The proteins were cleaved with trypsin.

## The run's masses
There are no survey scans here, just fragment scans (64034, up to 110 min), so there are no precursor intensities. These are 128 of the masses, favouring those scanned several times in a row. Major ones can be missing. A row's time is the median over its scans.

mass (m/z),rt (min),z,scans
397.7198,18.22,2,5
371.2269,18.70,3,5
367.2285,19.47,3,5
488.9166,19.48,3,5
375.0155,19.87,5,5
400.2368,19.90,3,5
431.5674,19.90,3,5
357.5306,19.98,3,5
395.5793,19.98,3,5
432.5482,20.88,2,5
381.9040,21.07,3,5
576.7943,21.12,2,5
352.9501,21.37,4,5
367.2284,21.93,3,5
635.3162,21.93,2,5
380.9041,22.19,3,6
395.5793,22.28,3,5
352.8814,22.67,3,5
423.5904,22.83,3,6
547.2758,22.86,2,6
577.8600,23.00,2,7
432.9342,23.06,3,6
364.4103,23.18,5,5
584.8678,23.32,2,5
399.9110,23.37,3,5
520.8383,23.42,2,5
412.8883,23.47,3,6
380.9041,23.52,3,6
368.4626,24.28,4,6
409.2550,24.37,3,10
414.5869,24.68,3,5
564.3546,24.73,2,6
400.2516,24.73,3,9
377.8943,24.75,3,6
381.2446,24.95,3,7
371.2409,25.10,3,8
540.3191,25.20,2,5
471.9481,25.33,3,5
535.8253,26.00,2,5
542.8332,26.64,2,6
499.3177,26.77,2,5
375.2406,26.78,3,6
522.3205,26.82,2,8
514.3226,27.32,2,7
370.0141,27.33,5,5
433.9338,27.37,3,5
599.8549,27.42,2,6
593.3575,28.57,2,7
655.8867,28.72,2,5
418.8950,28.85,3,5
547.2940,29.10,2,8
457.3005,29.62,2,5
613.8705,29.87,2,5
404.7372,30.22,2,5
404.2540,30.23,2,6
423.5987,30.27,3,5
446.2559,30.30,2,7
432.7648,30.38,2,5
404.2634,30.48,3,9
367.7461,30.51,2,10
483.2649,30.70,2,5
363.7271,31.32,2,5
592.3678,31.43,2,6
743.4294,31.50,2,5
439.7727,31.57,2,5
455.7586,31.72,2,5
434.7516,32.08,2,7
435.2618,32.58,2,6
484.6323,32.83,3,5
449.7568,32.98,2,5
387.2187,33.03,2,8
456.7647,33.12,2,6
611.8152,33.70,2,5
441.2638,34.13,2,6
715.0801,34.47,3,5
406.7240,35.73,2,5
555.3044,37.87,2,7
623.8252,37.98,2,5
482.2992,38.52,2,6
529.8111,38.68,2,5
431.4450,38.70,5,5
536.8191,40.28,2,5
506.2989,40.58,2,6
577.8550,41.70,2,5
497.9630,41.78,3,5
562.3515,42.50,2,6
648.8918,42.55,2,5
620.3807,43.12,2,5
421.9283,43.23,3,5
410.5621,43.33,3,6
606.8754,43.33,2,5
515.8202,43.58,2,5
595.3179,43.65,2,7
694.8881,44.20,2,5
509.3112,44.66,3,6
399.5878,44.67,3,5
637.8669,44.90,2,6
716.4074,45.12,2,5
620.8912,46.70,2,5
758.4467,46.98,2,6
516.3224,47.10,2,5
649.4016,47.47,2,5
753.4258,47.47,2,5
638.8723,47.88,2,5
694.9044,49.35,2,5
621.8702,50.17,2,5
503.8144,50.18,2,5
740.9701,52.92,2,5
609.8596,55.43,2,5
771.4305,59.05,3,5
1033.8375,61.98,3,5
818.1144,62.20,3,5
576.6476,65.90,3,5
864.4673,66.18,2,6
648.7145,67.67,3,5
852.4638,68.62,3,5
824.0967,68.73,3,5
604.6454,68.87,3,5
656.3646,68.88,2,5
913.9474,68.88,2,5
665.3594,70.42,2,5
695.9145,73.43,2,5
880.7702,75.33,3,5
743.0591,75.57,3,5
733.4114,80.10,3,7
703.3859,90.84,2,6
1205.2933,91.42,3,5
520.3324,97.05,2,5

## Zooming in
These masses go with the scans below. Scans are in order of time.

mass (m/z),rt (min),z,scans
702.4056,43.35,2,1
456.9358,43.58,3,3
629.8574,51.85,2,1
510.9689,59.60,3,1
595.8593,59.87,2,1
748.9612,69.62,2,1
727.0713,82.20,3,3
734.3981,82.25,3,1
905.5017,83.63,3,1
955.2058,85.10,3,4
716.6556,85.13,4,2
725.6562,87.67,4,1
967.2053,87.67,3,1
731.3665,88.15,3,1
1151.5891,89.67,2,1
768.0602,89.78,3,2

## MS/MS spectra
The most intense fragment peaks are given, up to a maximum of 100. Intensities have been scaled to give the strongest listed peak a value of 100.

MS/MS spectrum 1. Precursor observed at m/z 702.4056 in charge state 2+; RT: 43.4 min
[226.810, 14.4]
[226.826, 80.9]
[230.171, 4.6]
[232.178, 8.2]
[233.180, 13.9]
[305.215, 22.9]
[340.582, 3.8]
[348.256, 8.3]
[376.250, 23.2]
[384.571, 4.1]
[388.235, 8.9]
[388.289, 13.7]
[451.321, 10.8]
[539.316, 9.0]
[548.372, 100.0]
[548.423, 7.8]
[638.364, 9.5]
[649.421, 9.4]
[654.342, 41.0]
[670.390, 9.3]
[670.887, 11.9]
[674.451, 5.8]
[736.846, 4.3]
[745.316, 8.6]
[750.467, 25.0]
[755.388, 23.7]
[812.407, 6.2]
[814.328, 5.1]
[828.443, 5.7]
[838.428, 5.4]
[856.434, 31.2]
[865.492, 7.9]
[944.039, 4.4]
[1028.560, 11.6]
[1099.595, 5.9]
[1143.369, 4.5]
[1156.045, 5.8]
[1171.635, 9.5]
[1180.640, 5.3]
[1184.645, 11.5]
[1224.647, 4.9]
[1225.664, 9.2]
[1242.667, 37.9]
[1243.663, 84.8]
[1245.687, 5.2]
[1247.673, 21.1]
Interpretation: [TMTpro]-AYDTTPK[TMTpro]
Assignment confidence: 0.99
Runners-up: none
Identified fragments: cleaved tag = 305.215 | a1+ = 348.256 | b1+ = 376.250 | y1+ = 451.321 | b2+ = 539.316 | y2+ = 548.372 | y3+ = 649.421 | b3+ = 654.342 | y4+ = 750.467 | b4+ = 755.388 | a5+ = 828.443 | b5-H2O+ = 838.428 | b5+ = 856.434 | y5+ = 865.492 | y6+ = 1028.560

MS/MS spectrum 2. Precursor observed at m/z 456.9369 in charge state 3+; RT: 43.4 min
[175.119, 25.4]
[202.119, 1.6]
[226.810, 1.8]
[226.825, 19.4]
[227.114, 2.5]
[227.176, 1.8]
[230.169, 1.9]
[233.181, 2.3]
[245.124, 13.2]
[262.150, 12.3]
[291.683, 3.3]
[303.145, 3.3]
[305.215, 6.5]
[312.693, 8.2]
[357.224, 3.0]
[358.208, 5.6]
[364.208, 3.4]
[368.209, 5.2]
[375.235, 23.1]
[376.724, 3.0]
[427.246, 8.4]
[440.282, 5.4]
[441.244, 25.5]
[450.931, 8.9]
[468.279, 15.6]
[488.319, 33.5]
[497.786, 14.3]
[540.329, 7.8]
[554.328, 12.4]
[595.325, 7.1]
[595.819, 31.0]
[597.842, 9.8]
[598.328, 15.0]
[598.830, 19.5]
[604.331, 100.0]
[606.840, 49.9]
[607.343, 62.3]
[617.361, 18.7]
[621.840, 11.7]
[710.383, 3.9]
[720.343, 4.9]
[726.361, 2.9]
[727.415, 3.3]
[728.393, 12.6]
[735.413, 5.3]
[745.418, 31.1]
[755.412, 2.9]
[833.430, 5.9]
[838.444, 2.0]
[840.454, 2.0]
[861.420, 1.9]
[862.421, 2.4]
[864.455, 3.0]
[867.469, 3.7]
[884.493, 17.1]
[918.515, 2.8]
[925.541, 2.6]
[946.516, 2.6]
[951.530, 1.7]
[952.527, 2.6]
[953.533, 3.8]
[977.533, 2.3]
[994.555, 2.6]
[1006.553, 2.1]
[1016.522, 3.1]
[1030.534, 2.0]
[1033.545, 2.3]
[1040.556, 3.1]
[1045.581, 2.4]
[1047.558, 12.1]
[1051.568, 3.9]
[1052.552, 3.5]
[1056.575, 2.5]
Interpretation: [TMTpro]-YRQELLSR
Assignment confidence: 0.99
Runners-up: none
Identified fragments: y1+ = 175.119 | LL internal = 227.176 | y2-NH3+ = 245.124 | y2+ = 262.150 | cleaved tag = 305.215 | b2++ = 312.693 | y3-H2O+ = 357.224 | y3-NH3+ = 358.208 | y6-H2O++ = 364.208 | b3-NH3++ = 368.209 | y3+ = 375.235 | b3++ = 376.724 | a1+ = 440.282 | b4++ = 441.244 | precursor-H2O+++ = 450.931 | b1+ = 468.279 | y4+ = 488.319 | b5++ = 497.786 | b6++ = 554.328 | b7++ = 597.842 | y5+ = 617.361 | y6-H2O+ = 727.415 | y6-NH3+ = 728.393 | b3-NH3+ = 735.413 | y6+ = 745.418 | b4-NH3+ = 864.455 | y7-NH3+ = 884.493 | b5-NH3+ = 977.533 | b5+ = 994.555

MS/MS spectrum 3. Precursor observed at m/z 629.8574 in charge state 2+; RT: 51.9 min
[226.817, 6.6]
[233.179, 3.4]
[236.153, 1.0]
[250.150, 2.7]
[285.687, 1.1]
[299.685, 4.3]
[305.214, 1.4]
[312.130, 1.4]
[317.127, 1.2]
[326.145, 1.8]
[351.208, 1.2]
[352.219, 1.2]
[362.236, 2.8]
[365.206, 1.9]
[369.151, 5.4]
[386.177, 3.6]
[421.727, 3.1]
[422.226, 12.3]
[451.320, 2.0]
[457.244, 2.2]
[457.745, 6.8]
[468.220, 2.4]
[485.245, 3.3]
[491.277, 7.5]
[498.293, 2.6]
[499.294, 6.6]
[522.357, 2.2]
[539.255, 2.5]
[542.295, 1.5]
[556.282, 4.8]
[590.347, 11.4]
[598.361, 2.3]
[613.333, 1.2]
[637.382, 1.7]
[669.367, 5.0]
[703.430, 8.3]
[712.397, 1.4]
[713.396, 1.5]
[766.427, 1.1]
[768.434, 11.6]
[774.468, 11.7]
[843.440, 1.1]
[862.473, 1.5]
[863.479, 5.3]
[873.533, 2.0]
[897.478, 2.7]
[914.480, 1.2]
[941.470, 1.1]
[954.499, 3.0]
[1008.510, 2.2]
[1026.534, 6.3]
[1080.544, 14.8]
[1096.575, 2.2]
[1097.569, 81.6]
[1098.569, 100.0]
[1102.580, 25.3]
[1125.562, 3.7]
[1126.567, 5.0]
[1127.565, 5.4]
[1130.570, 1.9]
Interpretation: [TMTpro]-GEVLAVGN[Ammonia-loss]GR
Assignment confidence: 0.70
Runners-up: none
Identified fragments: cleaved tag = 305.214 | y3-NH3+ = 312.130 | b1+ = 362.236 | y4-NH3+ = 369.151 | y4+ = 386.177 | y5-NH3+ = 468.220 | y5+ = 485.245 | b2+ = 491.277 | y6-NH3+ = 539.255 | y6+ = 556.282 | b3+ = 590.347 | y7+ = 669.367 | b4+ = 703.430 | y8+ = 768.434 | b5+ = 774.468 | b6+ = 873.533 | y9+ = 897.478

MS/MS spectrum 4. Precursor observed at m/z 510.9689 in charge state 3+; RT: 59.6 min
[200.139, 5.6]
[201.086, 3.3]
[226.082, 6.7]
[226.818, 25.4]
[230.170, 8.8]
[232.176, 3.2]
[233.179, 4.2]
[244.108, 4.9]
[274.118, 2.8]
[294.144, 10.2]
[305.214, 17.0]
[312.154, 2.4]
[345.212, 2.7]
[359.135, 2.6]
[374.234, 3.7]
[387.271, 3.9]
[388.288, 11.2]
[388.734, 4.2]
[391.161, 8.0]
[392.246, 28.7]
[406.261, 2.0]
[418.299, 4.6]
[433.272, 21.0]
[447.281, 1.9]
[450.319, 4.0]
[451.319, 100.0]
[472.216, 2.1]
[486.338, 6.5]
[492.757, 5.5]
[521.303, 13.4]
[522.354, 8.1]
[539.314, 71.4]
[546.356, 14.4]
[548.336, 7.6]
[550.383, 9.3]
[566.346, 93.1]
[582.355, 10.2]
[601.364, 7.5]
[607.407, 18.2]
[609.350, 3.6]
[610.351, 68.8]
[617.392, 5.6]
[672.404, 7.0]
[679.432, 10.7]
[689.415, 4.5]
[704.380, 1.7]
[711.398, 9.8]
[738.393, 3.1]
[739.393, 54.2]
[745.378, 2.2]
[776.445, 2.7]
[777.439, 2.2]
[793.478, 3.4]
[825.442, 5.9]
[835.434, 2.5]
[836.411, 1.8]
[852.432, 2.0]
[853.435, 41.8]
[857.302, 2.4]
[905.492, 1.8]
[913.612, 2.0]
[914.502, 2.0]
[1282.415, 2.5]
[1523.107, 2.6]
Interpretation: [TMTpro]-QLANQADVLVR
Assignment confidence: 0.90
Runners-up: none
Identified fragments: cleaved tag = 305.214 | y3+ = 387.271 | b1+ = 433.272 | y4+ = 486.338 | b2+ = 546.356 | y5+ = 601.364 | b3+ = 617.392 | y6+ = 672.404 | y8+ = 914.502

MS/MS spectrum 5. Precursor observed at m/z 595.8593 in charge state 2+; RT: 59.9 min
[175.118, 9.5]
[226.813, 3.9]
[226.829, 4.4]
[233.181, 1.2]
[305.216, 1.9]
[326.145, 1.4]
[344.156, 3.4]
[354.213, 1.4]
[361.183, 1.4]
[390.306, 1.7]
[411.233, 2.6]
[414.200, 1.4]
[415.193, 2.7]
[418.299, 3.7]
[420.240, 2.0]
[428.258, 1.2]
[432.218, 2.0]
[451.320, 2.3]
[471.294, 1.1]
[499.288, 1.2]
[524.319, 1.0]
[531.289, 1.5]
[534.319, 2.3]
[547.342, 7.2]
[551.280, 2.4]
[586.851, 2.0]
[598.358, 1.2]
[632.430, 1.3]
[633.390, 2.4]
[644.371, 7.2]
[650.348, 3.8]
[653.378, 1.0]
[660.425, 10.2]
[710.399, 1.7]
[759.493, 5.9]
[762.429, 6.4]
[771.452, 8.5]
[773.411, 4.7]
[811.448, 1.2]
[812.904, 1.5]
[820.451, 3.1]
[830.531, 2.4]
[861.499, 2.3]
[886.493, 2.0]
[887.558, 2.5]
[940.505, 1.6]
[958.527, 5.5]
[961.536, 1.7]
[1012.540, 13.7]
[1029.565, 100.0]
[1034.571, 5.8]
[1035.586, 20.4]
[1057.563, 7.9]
Interpretation: [TMTpro]-LEIVAGER
Assignment confidence: 0.99
Runners-up: none
Identified fragments: y1+ = 175.118 | cleaved tag = 305.216 | y3-NH3+ = 344.156 | y3+ = 361.183 | a1+ = 390.306 | y4-NH3+ = 415.193 | b1+ = 418.299 | y4+ = 432.218 | y5+ = 531.289 | b2+ = 547.342 | precursor-H2O++ = 586.851 | a3+ = 632.430 | y6+ = 644.371 | b3+ = 660.425 | b4+ = 759.493 | y7+ = 773.411 | b5+ = 830.531 | b6+ = 887.558
Probable co-eluting peptide: [TMTpro]-DMVIGPVR, 2+, precursor 595.85. Ions: y4+ = 428.258 | b2+ = 551.280 | b3+ = 650.348 | y7+ = 771.452 | b5+ = 820.451

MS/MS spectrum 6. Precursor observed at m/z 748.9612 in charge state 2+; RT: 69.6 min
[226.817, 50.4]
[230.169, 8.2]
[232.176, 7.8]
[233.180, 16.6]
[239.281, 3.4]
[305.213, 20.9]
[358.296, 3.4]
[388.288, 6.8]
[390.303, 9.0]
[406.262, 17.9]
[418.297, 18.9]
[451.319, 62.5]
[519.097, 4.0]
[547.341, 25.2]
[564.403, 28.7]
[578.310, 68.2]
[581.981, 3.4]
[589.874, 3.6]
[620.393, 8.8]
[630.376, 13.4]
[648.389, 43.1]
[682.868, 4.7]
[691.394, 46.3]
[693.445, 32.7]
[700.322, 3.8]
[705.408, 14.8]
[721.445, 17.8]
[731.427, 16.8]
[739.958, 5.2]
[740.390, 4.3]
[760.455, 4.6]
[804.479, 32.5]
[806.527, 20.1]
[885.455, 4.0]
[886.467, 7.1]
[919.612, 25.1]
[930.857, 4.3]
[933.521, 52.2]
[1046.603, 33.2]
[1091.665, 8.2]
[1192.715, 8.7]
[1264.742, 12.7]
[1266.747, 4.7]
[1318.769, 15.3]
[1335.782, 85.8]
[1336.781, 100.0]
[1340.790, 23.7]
Interpretation: [TMTpro]-TGDLIEIK[TMTpro]
Assignment confidence: 0.99
Runners-up: none
Identified fragments: cleaved tag = 305.213 | b1+ = 406.262 | y1+ = 451.319 | y2+ = 564.403 | b3+ = 578.310 | b4+ = 691.394 | y3+ = 693.445 | precursor-H2O++ = 739.958 | b5+ = 804.479 | y4+ = 806.527 | y5+ = 919.612 | b6+ = 933.521 | b7+ = 1046.603 | y7+ = 1091.665

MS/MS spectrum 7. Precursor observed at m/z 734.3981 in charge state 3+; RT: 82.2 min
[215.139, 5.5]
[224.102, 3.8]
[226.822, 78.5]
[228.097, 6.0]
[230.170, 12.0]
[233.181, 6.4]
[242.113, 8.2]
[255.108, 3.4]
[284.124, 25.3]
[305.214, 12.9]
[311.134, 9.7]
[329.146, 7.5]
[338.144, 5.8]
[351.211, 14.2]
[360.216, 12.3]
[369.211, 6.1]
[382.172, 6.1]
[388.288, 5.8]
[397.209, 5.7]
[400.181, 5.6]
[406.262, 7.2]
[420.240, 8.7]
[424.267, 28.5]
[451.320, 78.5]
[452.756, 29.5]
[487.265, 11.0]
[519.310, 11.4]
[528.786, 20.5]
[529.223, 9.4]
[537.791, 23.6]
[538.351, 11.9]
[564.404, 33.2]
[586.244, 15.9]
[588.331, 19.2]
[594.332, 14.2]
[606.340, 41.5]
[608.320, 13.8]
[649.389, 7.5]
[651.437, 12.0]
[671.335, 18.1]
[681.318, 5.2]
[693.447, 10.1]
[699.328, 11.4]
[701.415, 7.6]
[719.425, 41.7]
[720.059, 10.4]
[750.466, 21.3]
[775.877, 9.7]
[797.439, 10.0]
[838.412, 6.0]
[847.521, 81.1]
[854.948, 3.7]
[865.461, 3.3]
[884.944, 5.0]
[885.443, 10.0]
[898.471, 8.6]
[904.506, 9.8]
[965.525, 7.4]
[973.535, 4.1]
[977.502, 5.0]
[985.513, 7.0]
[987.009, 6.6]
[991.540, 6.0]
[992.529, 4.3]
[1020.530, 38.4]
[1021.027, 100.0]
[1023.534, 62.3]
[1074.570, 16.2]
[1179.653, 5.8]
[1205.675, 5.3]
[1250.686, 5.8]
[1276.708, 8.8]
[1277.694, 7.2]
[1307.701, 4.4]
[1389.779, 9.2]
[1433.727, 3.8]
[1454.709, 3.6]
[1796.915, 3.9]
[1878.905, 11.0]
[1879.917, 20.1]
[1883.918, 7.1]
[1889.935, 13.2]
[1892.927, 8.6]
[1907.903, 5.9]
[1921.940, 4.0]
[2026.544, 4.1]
Interpretation: [TMTpro]-TSDETIATIYELSK[TMTpro] with a sodium ion in place of a proton (+21.982 Da) (unlocalised)
Assignment confidence: 0.40
Runners-up: none
Identified fragments: cleaved tag = 305.214 | b1+ = 406.262 | y1+ = 451.320 | y2+ = 538.351 | b3+ = 608.320 | y3+ = 651.437 | y11++ = 797.439 | b5+ = 838.412 | y12++ = 854.948 | y13++ = 898.471 | y5+ = 965.525 | y7+ = 1179.653 | y8+ = 1250.686

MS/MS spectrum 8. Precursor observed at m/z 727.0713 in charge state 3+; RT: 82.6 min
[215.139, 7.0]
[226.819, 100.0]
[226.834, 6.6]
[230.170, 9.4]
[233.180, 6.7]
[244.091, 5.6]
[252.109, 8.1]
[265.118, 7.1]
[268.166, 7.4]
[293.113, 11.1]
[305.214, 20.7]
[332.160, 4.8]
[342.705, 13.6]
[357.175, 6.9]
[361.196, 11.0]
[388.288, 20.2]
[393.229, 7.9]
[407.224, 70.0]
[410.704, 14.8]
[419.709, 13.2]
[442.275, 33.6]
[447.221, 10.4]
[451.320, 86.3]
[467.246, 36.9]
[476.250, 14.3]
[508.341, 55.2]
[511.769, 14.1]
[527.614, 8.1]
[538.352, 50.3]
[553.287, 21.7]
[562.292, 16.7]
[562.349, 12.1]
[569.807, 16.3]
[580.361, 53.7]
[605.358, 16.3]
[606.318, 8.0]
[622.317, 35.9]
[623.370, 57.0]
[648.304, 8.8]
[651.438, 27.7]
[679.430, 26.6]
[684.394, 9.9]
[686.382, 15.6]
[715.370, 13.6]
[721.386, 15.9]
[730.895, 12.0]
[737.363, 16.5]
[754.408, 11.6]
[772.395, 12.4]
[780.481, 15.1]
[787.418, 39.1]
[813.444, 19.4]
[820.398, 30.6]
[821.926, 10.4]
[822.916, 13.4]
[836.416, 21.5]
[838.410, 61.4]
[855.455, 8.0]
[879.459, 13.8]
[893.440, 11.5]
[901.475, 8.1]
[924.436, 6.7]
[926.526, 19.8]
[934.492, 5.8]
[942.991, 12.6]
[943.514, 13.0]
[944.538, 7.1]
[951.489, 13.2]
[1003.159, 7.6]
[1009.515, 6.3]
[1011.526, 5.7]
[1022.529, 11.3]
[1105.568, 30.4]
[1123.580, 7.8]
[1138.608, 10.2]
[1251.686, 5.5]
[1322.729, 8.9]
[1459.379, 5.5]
Interpretation: [TMTpro]-TSDETIATIYELSK[TMTpro]
Assignment confidence: 0.99
Runners-up: none
Identified fragments: cleaved tag = 305.214 | y1+ = 451.320 | y2+ = 538.352 | y3+ = 651.438 | b4+ = 737.363 | y4+ = 780.481 | b5-H2O+ = 820.398 | b5+ = 838.410 | b6+ = 951.489 | b7+ = 1022.529 | b8-H2O+ = 1105.568 | b8+ = 1123.580

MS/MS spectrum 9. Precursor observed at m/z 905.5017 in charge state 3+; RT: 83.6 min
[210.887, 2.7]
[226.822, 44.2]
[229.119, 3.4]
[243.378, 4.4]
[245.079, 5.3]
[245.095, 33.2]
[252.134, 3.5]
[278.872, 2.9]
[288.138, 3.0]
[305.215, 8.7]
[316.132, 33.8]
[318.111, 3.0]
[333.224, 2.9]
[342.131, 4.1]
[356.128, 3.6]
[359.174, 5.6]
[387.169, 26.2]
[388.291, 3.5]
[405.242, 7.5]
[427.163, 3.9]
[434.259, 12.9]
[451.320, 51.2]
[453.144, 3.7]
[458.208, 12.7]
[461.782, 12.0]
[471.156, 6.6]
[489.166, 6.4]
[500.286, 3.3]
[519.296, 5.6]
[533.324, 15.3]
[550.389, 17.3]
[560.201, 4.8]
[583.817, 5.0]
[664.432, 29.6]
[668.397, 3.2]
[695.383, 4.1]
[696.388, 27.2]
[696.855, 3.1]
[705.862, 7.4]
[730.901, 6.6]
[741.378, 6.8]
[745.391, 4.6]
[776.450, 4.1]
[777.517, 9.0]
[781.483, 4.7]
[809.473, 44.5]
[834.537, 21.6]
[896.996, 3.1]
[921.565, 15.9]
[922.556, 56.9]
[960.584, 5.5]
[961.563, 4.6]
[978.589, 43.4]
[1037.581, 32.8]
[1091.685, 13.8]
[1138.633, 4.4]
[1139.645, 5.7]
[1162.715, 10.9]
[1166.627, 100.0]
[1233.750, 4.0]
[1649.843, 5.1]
Interpretation: [TMTpro]-EVYLIDEPM[Oxidation]AAAIGSGLNVK[TMTpro]
Assignment confidence: 0.99
Runners-up: none
Identified fragments: ID internal = 229.119 | DE internal = 245.079 | PM[Oxidation] internal = 245.095 | cleaved tag = 305.215 | PM[Oxidation]A internal = 316.132 | DEP internal = 342.131 | PM[Oxidation]AA internal = 387.169 | b1+ = 434.259 | y1+ = 451.320 | PM[Oxidation]AAA internal = 458.208 | DEPM[Oxidation] internal = 489.166 | b2+ = 533.324 | y2+ = 550.389 | y3+ = 664.432 | a3+ = 668.397 | b3+ = 696.388 | y4+ = 777.517 | a4+ = 781.483 | b4+ = 809.473 | y5+ = 834.537 | y6+ = 921.565 | b5+ = 922.556 | y7-H2O+ = 960.584 | y7-NH3+ = 961.563 | y7+ = 978.589 | b6+ = 1037.581 | y8+ = 1091.685 | a7+ = 1138.633 | a7+ isotope = 1139.645 | y9+ = 1162.715 | b7+ = 1166.627 | y10+ = 1233.750

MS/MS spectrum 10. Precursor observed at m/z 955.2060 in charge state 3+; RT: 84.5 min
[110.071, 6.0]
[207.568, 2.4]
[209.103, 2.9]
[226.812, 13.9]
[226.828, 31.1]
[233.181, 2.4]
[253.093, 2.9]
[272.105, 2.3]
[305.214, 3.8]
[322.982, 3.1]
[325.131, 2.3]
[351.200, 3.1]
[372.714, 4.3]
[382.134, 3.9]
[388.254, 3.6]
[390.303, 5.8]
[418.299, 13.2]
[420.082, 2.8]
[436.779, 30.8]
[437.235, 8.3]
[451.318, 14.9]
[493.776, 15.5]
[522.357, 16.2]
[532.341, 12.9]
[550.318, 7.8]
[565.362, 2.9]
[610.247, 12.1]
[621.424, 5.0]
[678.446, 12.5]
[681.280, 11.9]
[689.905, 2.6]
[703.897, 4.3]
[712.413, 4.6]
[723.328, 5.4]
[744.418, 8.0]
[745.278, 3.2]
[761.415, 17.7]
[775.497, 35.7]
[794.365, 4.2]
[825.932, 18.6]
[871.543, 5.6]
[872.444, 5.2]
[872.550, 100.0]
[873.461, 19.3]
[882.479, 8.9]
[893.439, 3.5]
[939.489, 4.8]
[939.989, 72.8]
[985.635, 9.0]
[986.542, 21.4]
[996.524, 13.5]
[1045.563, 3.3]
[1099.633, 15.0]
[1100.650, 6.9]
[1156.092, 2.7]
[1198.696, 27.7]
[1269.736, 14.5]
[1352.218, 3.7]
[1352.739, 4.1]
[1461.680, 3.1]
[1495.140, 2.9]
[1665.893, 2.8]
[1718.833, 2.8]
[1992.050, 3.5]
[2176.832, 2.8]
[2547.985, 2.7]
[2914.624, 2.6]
Interpretation: [TMTpro]-INPDEILVAHDELDLPPGVAK[TMTpro]
Assignment confidence: 0.99
Runners-up: none
Identified fragments: H immonium = 110.071 | AH internal = 209.103 | HD internal = 253.093 | cleaved tag = 305.214 | PPGV internal = 351.200 | HDE internal = 382.134 | y5++ = 388.254 | a1+ = 390.303 | b1+ = 418.299 | y6++ = 436.779 | y1+ = 451.318 | y2+ = 522.357 | b2+ = 532.341 | y3+ = 621.424 | y4+ = 678.446 | b10++ = 703.897 | b4+ = 744.418 | b11++ = 761.415 | y5+ = 775.497 | b12++ = 825.932 | y6+ = 872.550 | b5+ = 873.461 | b13++ = 882.479 | b14++ = 939.989 | y7+ = 985.635 | b6+ = 986.542 | b15++ = 996.524 | b7+ = 1099.633 | y8+ = 1100.650 | b8+ = 1198.696 | b9+ = 1269.736 | y13+ = 1665.893 | b15+ = 1992.050

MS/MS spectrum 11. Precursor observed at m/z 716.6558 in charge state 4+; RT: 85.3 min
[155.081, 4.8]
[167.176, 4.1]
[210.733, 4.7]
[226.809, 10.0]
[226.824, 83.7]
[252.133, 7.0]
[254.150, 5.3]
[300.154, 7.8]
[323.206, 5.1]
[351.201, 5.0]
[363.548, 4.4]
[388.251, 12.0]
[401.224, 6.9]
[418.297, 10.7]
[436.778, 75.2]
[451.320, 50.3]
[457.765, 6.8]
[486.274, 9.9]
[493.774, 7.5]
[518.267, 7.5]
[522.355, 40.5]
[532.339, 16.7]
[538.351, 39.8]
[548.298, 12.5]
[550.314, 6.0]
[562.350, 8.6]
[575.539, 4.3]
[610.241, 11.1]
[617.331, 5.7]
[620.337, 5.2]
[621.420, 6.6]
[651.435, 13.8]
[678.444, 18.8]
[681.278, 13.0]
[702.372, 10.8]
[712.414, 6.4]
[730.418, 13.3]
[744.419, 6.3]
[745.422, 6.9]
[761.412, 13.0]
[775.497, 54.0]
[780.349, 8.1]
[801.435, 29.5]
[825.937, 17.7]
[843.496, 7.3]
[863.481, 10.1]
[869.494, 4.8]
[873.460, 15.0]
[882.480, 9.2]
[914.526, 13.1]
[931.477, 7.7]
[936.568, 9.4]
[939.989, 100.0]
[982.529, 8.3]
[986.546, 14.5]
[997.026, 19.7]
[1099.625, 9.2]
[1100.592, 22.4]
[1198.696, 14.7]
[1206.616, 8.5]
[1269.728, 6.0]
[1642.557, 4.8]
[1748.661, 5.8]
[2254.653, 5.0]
Same neutral mass as scan 10, at another charge. The peaks in common include scan 10's b14++, y1+, y2+, y3+, y4+, y5+, y5++ and y6++.
Interpretation: [TMTpro]-INPDEILVAHDELDLPPGVAK[TMTpro]
Assignment confidence: 0.99
Runners-up: none
Identified fragments: PG internal = 155.081 | PPG internal = 252.133 | PGV internal = 254.150 | PPGV internal = 351.201 | y5++ = 388.251 | b1+ = 418.297 | y6++ = 436.778 | y1+ = 451.320 | y2+ = 522.355 | b2+ = 532.339 | y3+ = 621.420 | y4+ = 678.444 | b4+ = 744.419 | b11++ = 761.412 | y5+ = 775.497 | b12++ = 825.937 | b5+ = 873.460 | b13++ = 882.480 | b14-NH3++ = 931.477 | b14++ = 939.989 | b6+ = 986.546 | b7+ = 1099.625 | b8+ = 1198.696 | b9+ = 1269.728

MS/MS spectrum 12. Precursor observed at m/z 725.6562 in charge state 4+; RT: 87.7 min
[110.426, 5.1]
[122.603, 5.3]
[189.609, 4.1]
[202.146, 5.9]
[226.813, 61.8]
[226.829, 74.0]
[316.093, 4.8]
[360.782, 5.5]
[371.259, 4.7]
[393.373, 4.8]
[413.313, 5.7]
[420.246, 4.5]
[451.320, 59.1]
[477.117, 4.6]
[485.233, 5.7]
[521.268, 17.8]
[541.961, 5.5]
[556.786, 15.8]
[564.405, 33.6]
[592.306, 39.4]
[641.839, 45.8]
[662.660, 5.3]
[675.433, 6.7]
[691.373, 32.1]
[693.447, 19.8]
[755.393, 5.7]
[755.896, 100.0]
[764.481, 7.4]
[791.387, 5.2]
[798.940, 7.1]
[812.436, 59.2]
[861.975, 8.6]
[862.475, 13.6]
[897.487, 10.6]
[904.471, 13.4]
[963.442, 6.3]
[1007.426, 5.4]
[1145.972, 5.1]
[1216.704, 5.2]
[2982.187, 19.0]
Interpretation: [TMTpro]-DENQLHAAVVELVALDNAEIK[TMTpro]
Assignment confidence: 0.99
Runners-up: none
Identified fragments: b1+ = 420.246 | y1+ = 451.320 | ENQL internal = 485.233 | b6++ = 521.268 | b7++ = 556.786 | y2+ = 564.405 | b8++ = 592.306 | b9++ = 641.839 | y3-H2O+ = 675.433 | b10++ = 691.373 | y3+ = 693.447 | b11++ = 755.896 | y4+ = 764.481 | b4+ = 791.387 | b12++ = 812.436 | b13++ = 861.975 | b13++ isotope = 862.475 | b14++ = 897.487 | b5+ = 904.471

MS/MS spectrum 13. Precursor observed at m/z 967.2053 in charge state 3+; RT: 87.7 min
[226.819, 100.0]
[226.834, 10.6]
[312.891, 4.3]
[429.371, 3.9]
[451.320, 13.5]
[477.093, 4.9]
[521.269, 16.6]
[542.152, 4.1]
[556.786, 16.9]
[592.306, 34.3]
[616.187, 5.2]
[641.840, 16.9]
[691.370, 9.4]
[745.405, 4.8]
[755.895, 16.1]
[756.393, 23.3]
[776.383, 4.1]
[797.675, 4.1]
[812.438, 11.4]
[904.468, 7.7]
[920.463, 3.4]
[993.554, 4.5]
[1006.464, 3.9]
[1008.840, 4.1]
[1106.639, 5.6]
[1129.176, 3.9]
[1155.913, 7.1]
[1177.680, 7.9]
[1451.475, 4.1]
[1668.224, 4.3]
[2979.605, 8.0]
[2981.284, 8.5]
The same neutral mass as scan 12, in a different charge state and at about the same time. Shared peaks include that scan's b6++, b7++, b8++, b9++, b10++, b11++, b12++ and y1+.
Interpretation: [TMTpro]-DENQLHAAVVELVALDNAEIK[TMTpro]
Assignment confidence: 0.99
Runners-up: none
Identified fragments: y1+ = 451.320 | b6++ = 521.269 | b7++ = 556.786 | b8++ = 592.306 | b9++ = 641.840 | b10++ = 691.370 | b11++ = 755.895 | b11++ isotope = 756.393 | b12++ = 812.438 | b5+ = 904.468 | y6+ = 993.554 | y7+ = 1106.639 | y8+ = 1177.680

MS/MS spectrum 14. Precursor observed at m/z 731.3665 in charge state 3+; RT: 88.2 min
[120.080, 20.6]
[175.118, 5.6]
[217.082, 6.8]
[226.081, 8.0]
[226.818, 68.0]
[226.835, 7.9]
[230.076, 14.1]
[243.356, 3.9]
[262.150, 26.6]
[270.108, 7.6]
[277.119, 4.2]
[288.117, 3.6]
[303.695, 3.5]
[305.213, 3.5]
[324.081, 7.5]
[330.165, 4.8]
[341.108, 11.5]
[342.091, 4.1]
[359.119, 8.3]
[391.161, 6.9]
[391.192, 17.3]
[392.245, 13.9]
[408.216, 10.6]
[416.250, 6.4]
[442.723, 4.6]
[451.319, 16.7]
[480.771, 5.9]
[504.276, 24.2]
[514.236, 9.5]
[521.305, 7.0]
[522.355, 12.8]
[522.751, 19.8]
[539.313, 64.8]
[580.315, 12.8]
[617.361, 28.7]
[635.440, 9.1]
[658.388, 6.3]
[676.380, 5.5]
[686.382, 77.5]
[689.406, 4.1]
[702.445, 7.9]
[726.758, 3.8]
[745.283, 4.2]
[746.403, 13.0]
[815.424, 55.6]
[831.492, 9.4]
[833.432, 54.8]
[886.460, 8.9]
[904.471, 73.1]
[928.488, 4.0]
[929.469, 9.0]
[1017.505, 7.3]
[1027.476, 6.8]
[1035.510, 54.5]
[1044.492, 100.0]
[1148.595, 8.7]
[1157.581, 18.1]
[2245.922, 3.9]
Interpretation: [TMTpro]-SFFENDLMASELLESR
Assignment confidence: 0.99
Runners-up: none
Identified fragments: F immonium = 120.080 | y1+ = 175.118 | SE internal = 217.082 | ND internal = 230.076 | y2+ = 262.150 | ASE-H2O internal = 270.108 | FE internal = 277.119 | ASE internal = 288.117 | cleaved tag = 305.213 | SEL internal = 330.165 | END-H2O internal = 341.108 | END internal = 359.119 | FEN internal = 391.161 | y3+ = 391.192 | b1+ = 392.245 | y7-H2O++ = 408.216 | y4+ = 504.276 | b2-H2O+ = 521.305 | b2+ = 539.313 | y5+ = 617.361 | a3+ = 658.388 | b3+ = 686.382 | y6+ = 746.403 | b4+ = 815.424 | y7+ = 833.432 | y8-H2O+ = 886.460 | y8+ = 904.471 | b5+ = 929.469 | y9-H2O+ = 1017.505 | y9+ = 1035.510 | b6+ = 1044.492 | y10+ = 1148.595 | b7+ = 1157.581

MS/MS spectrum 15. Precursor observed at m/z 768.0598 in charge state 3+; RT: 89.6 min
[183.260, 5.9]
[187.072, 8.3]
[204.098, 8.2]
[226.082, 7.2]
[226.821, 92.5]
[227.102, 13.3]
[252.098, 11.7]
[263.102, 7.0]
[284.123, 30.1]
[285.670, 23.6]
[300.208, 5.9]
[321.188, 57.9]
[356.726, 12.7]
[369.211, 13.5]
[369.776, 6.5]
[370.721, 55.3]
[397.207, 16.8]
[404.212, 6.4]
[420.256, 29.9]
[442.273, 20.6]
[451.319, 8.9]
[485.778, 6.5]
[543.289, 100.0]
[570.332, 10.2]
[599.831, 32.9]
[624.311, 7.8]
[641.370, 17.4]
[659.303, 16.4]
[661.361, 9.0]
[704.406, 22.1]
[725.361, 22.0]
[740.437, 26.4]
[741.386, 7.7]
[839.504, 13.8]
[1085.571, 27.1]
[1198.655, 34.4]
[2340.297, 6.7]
Interpretation: [TMTpro]-HQAVVMDLPEGLFDIENA
Assignment confidence: 0.50
Runners-up: [TMTpro]-HQAVVMDLPEGLFDLENA (0.50)
Mass alone cannot separate the I and L versions.
Identified fragments (first sequence): y2-NH3+ = 187.072 | y2+ = 204.098 | PE internal = 227.102 | FD internal = 263.102 | PEG internal = 284.123 | b2++ = 285.670 | b3++ = 321.188 | b4++ = 370.721 | LPEG internal = 397.207 | b5++ = 420.256 | b1+ = 442.273 | b6++ = 485.778 | b7++ = 543.289 | b2+ = 570.332 | b8++ = 599.831 | b3+ = 641.370 | PEGLFD internal = 659.303 | b4+ = 740.437 | b11++ = 741.386 | b5+ = 839.504 | b7+ = 1085.571 | b8+ = 1198.655

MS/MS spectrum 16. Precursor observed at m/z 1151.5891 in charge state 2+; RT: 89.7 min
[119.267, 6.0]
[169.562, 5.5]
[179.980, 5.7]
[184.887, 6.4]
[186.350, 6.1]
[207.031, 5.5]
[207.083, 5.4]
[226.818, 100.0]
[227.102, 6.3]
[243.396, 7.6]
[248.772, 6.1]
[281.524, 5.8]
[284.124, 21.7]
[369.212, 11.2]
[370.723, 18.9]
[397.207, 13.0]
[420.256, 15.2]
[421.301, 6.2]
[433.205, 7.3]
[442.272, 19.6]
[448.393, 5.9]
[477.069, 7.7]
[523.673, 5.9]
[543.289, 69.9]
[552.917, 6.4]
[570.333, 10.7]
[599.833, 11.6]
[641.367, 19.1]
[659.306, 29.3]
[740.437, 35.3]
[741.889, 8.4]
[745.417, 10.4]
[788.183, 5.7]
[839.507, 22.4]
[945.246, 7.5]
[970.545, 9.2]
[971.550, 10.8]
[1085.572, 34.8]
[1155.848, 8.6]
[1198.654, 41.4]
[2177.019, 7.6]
Interpretation: [TMTpro]-HQAVVMDLPEGLFDIENA
Assignment confidence: 0.45
Runners-up: [TMTpro]-HQAVVMDLPEGLFDLENA (0.45)
Mass alone cannot separate the I and L versions.
Identified fragments (first sequence): PEG internal = 284.124 | LPEG internal = 397.207 | GLFD internal = 433.205 | b1+ = 442.272 | b2+ = 570.333 | b3+ = 641.367 | PEGLFD internal = 659.306 | b4+ = 740.437 | b5+ = 839.507 | b6+ = 970.545 | b6+ isotope = 971.550 | b7+ = 1085.572 | b8+ = 1198.654

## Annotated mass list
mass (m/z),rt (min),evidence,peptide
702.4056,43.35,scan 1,[TMTpro]-AYDTTPK[TMTpro]
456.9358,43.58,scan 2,[TMTpro]-YRQELLSR
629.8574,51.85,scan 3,[TMTpro]-GEVLAVGN[Ammonia-loss]GR (uncertain)
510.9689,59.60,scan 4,[TMTpro]-QLANQADVLVR
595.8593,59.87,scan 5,[TMTpro]-LEIVAGER
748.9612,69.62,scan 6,[TMTpro]-TGDLIEIK[TMTpro]
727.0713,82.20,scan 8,[TMTpro]-TSDETIATIYELSK[TMTpro]
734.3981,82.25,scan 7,"[TMTpro]-TSDETIATIYELSK[TMTpro], carrying a sodium ion in place of a proton (+21.982 Da) at an undetermined site (only a guess)"
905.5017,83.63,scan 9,[TMTpro]-EVYLIDEPM[Oxidation]AAAIGSGLNVK[TMTpro]
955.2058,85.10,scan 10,[TMTpro]-INPDEILVAHDELDLPPGVAK[TMTpro]
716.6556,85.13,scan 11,[TMTpro]-INPDEILVAHDELDLPPGVAK[TMTpro]
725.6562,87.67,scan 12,[TMTpro]-DENQLHAAVVELVALDNAEIK[TMTpro]
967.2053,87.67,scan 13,[TMTpro]-DENQLHAAVVELVALDNAEIK[TMTpro]
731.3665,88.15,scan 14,[TMTpro]-SFFENDLMASELLESR
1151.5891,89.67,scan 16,[TMTpro]-HQAVVMDLPEGLFDIENA (I or L uncertain)
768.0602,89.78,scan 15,[TMTpro]-HQAVVMDLPEGLFDIENA (I or L uncertain)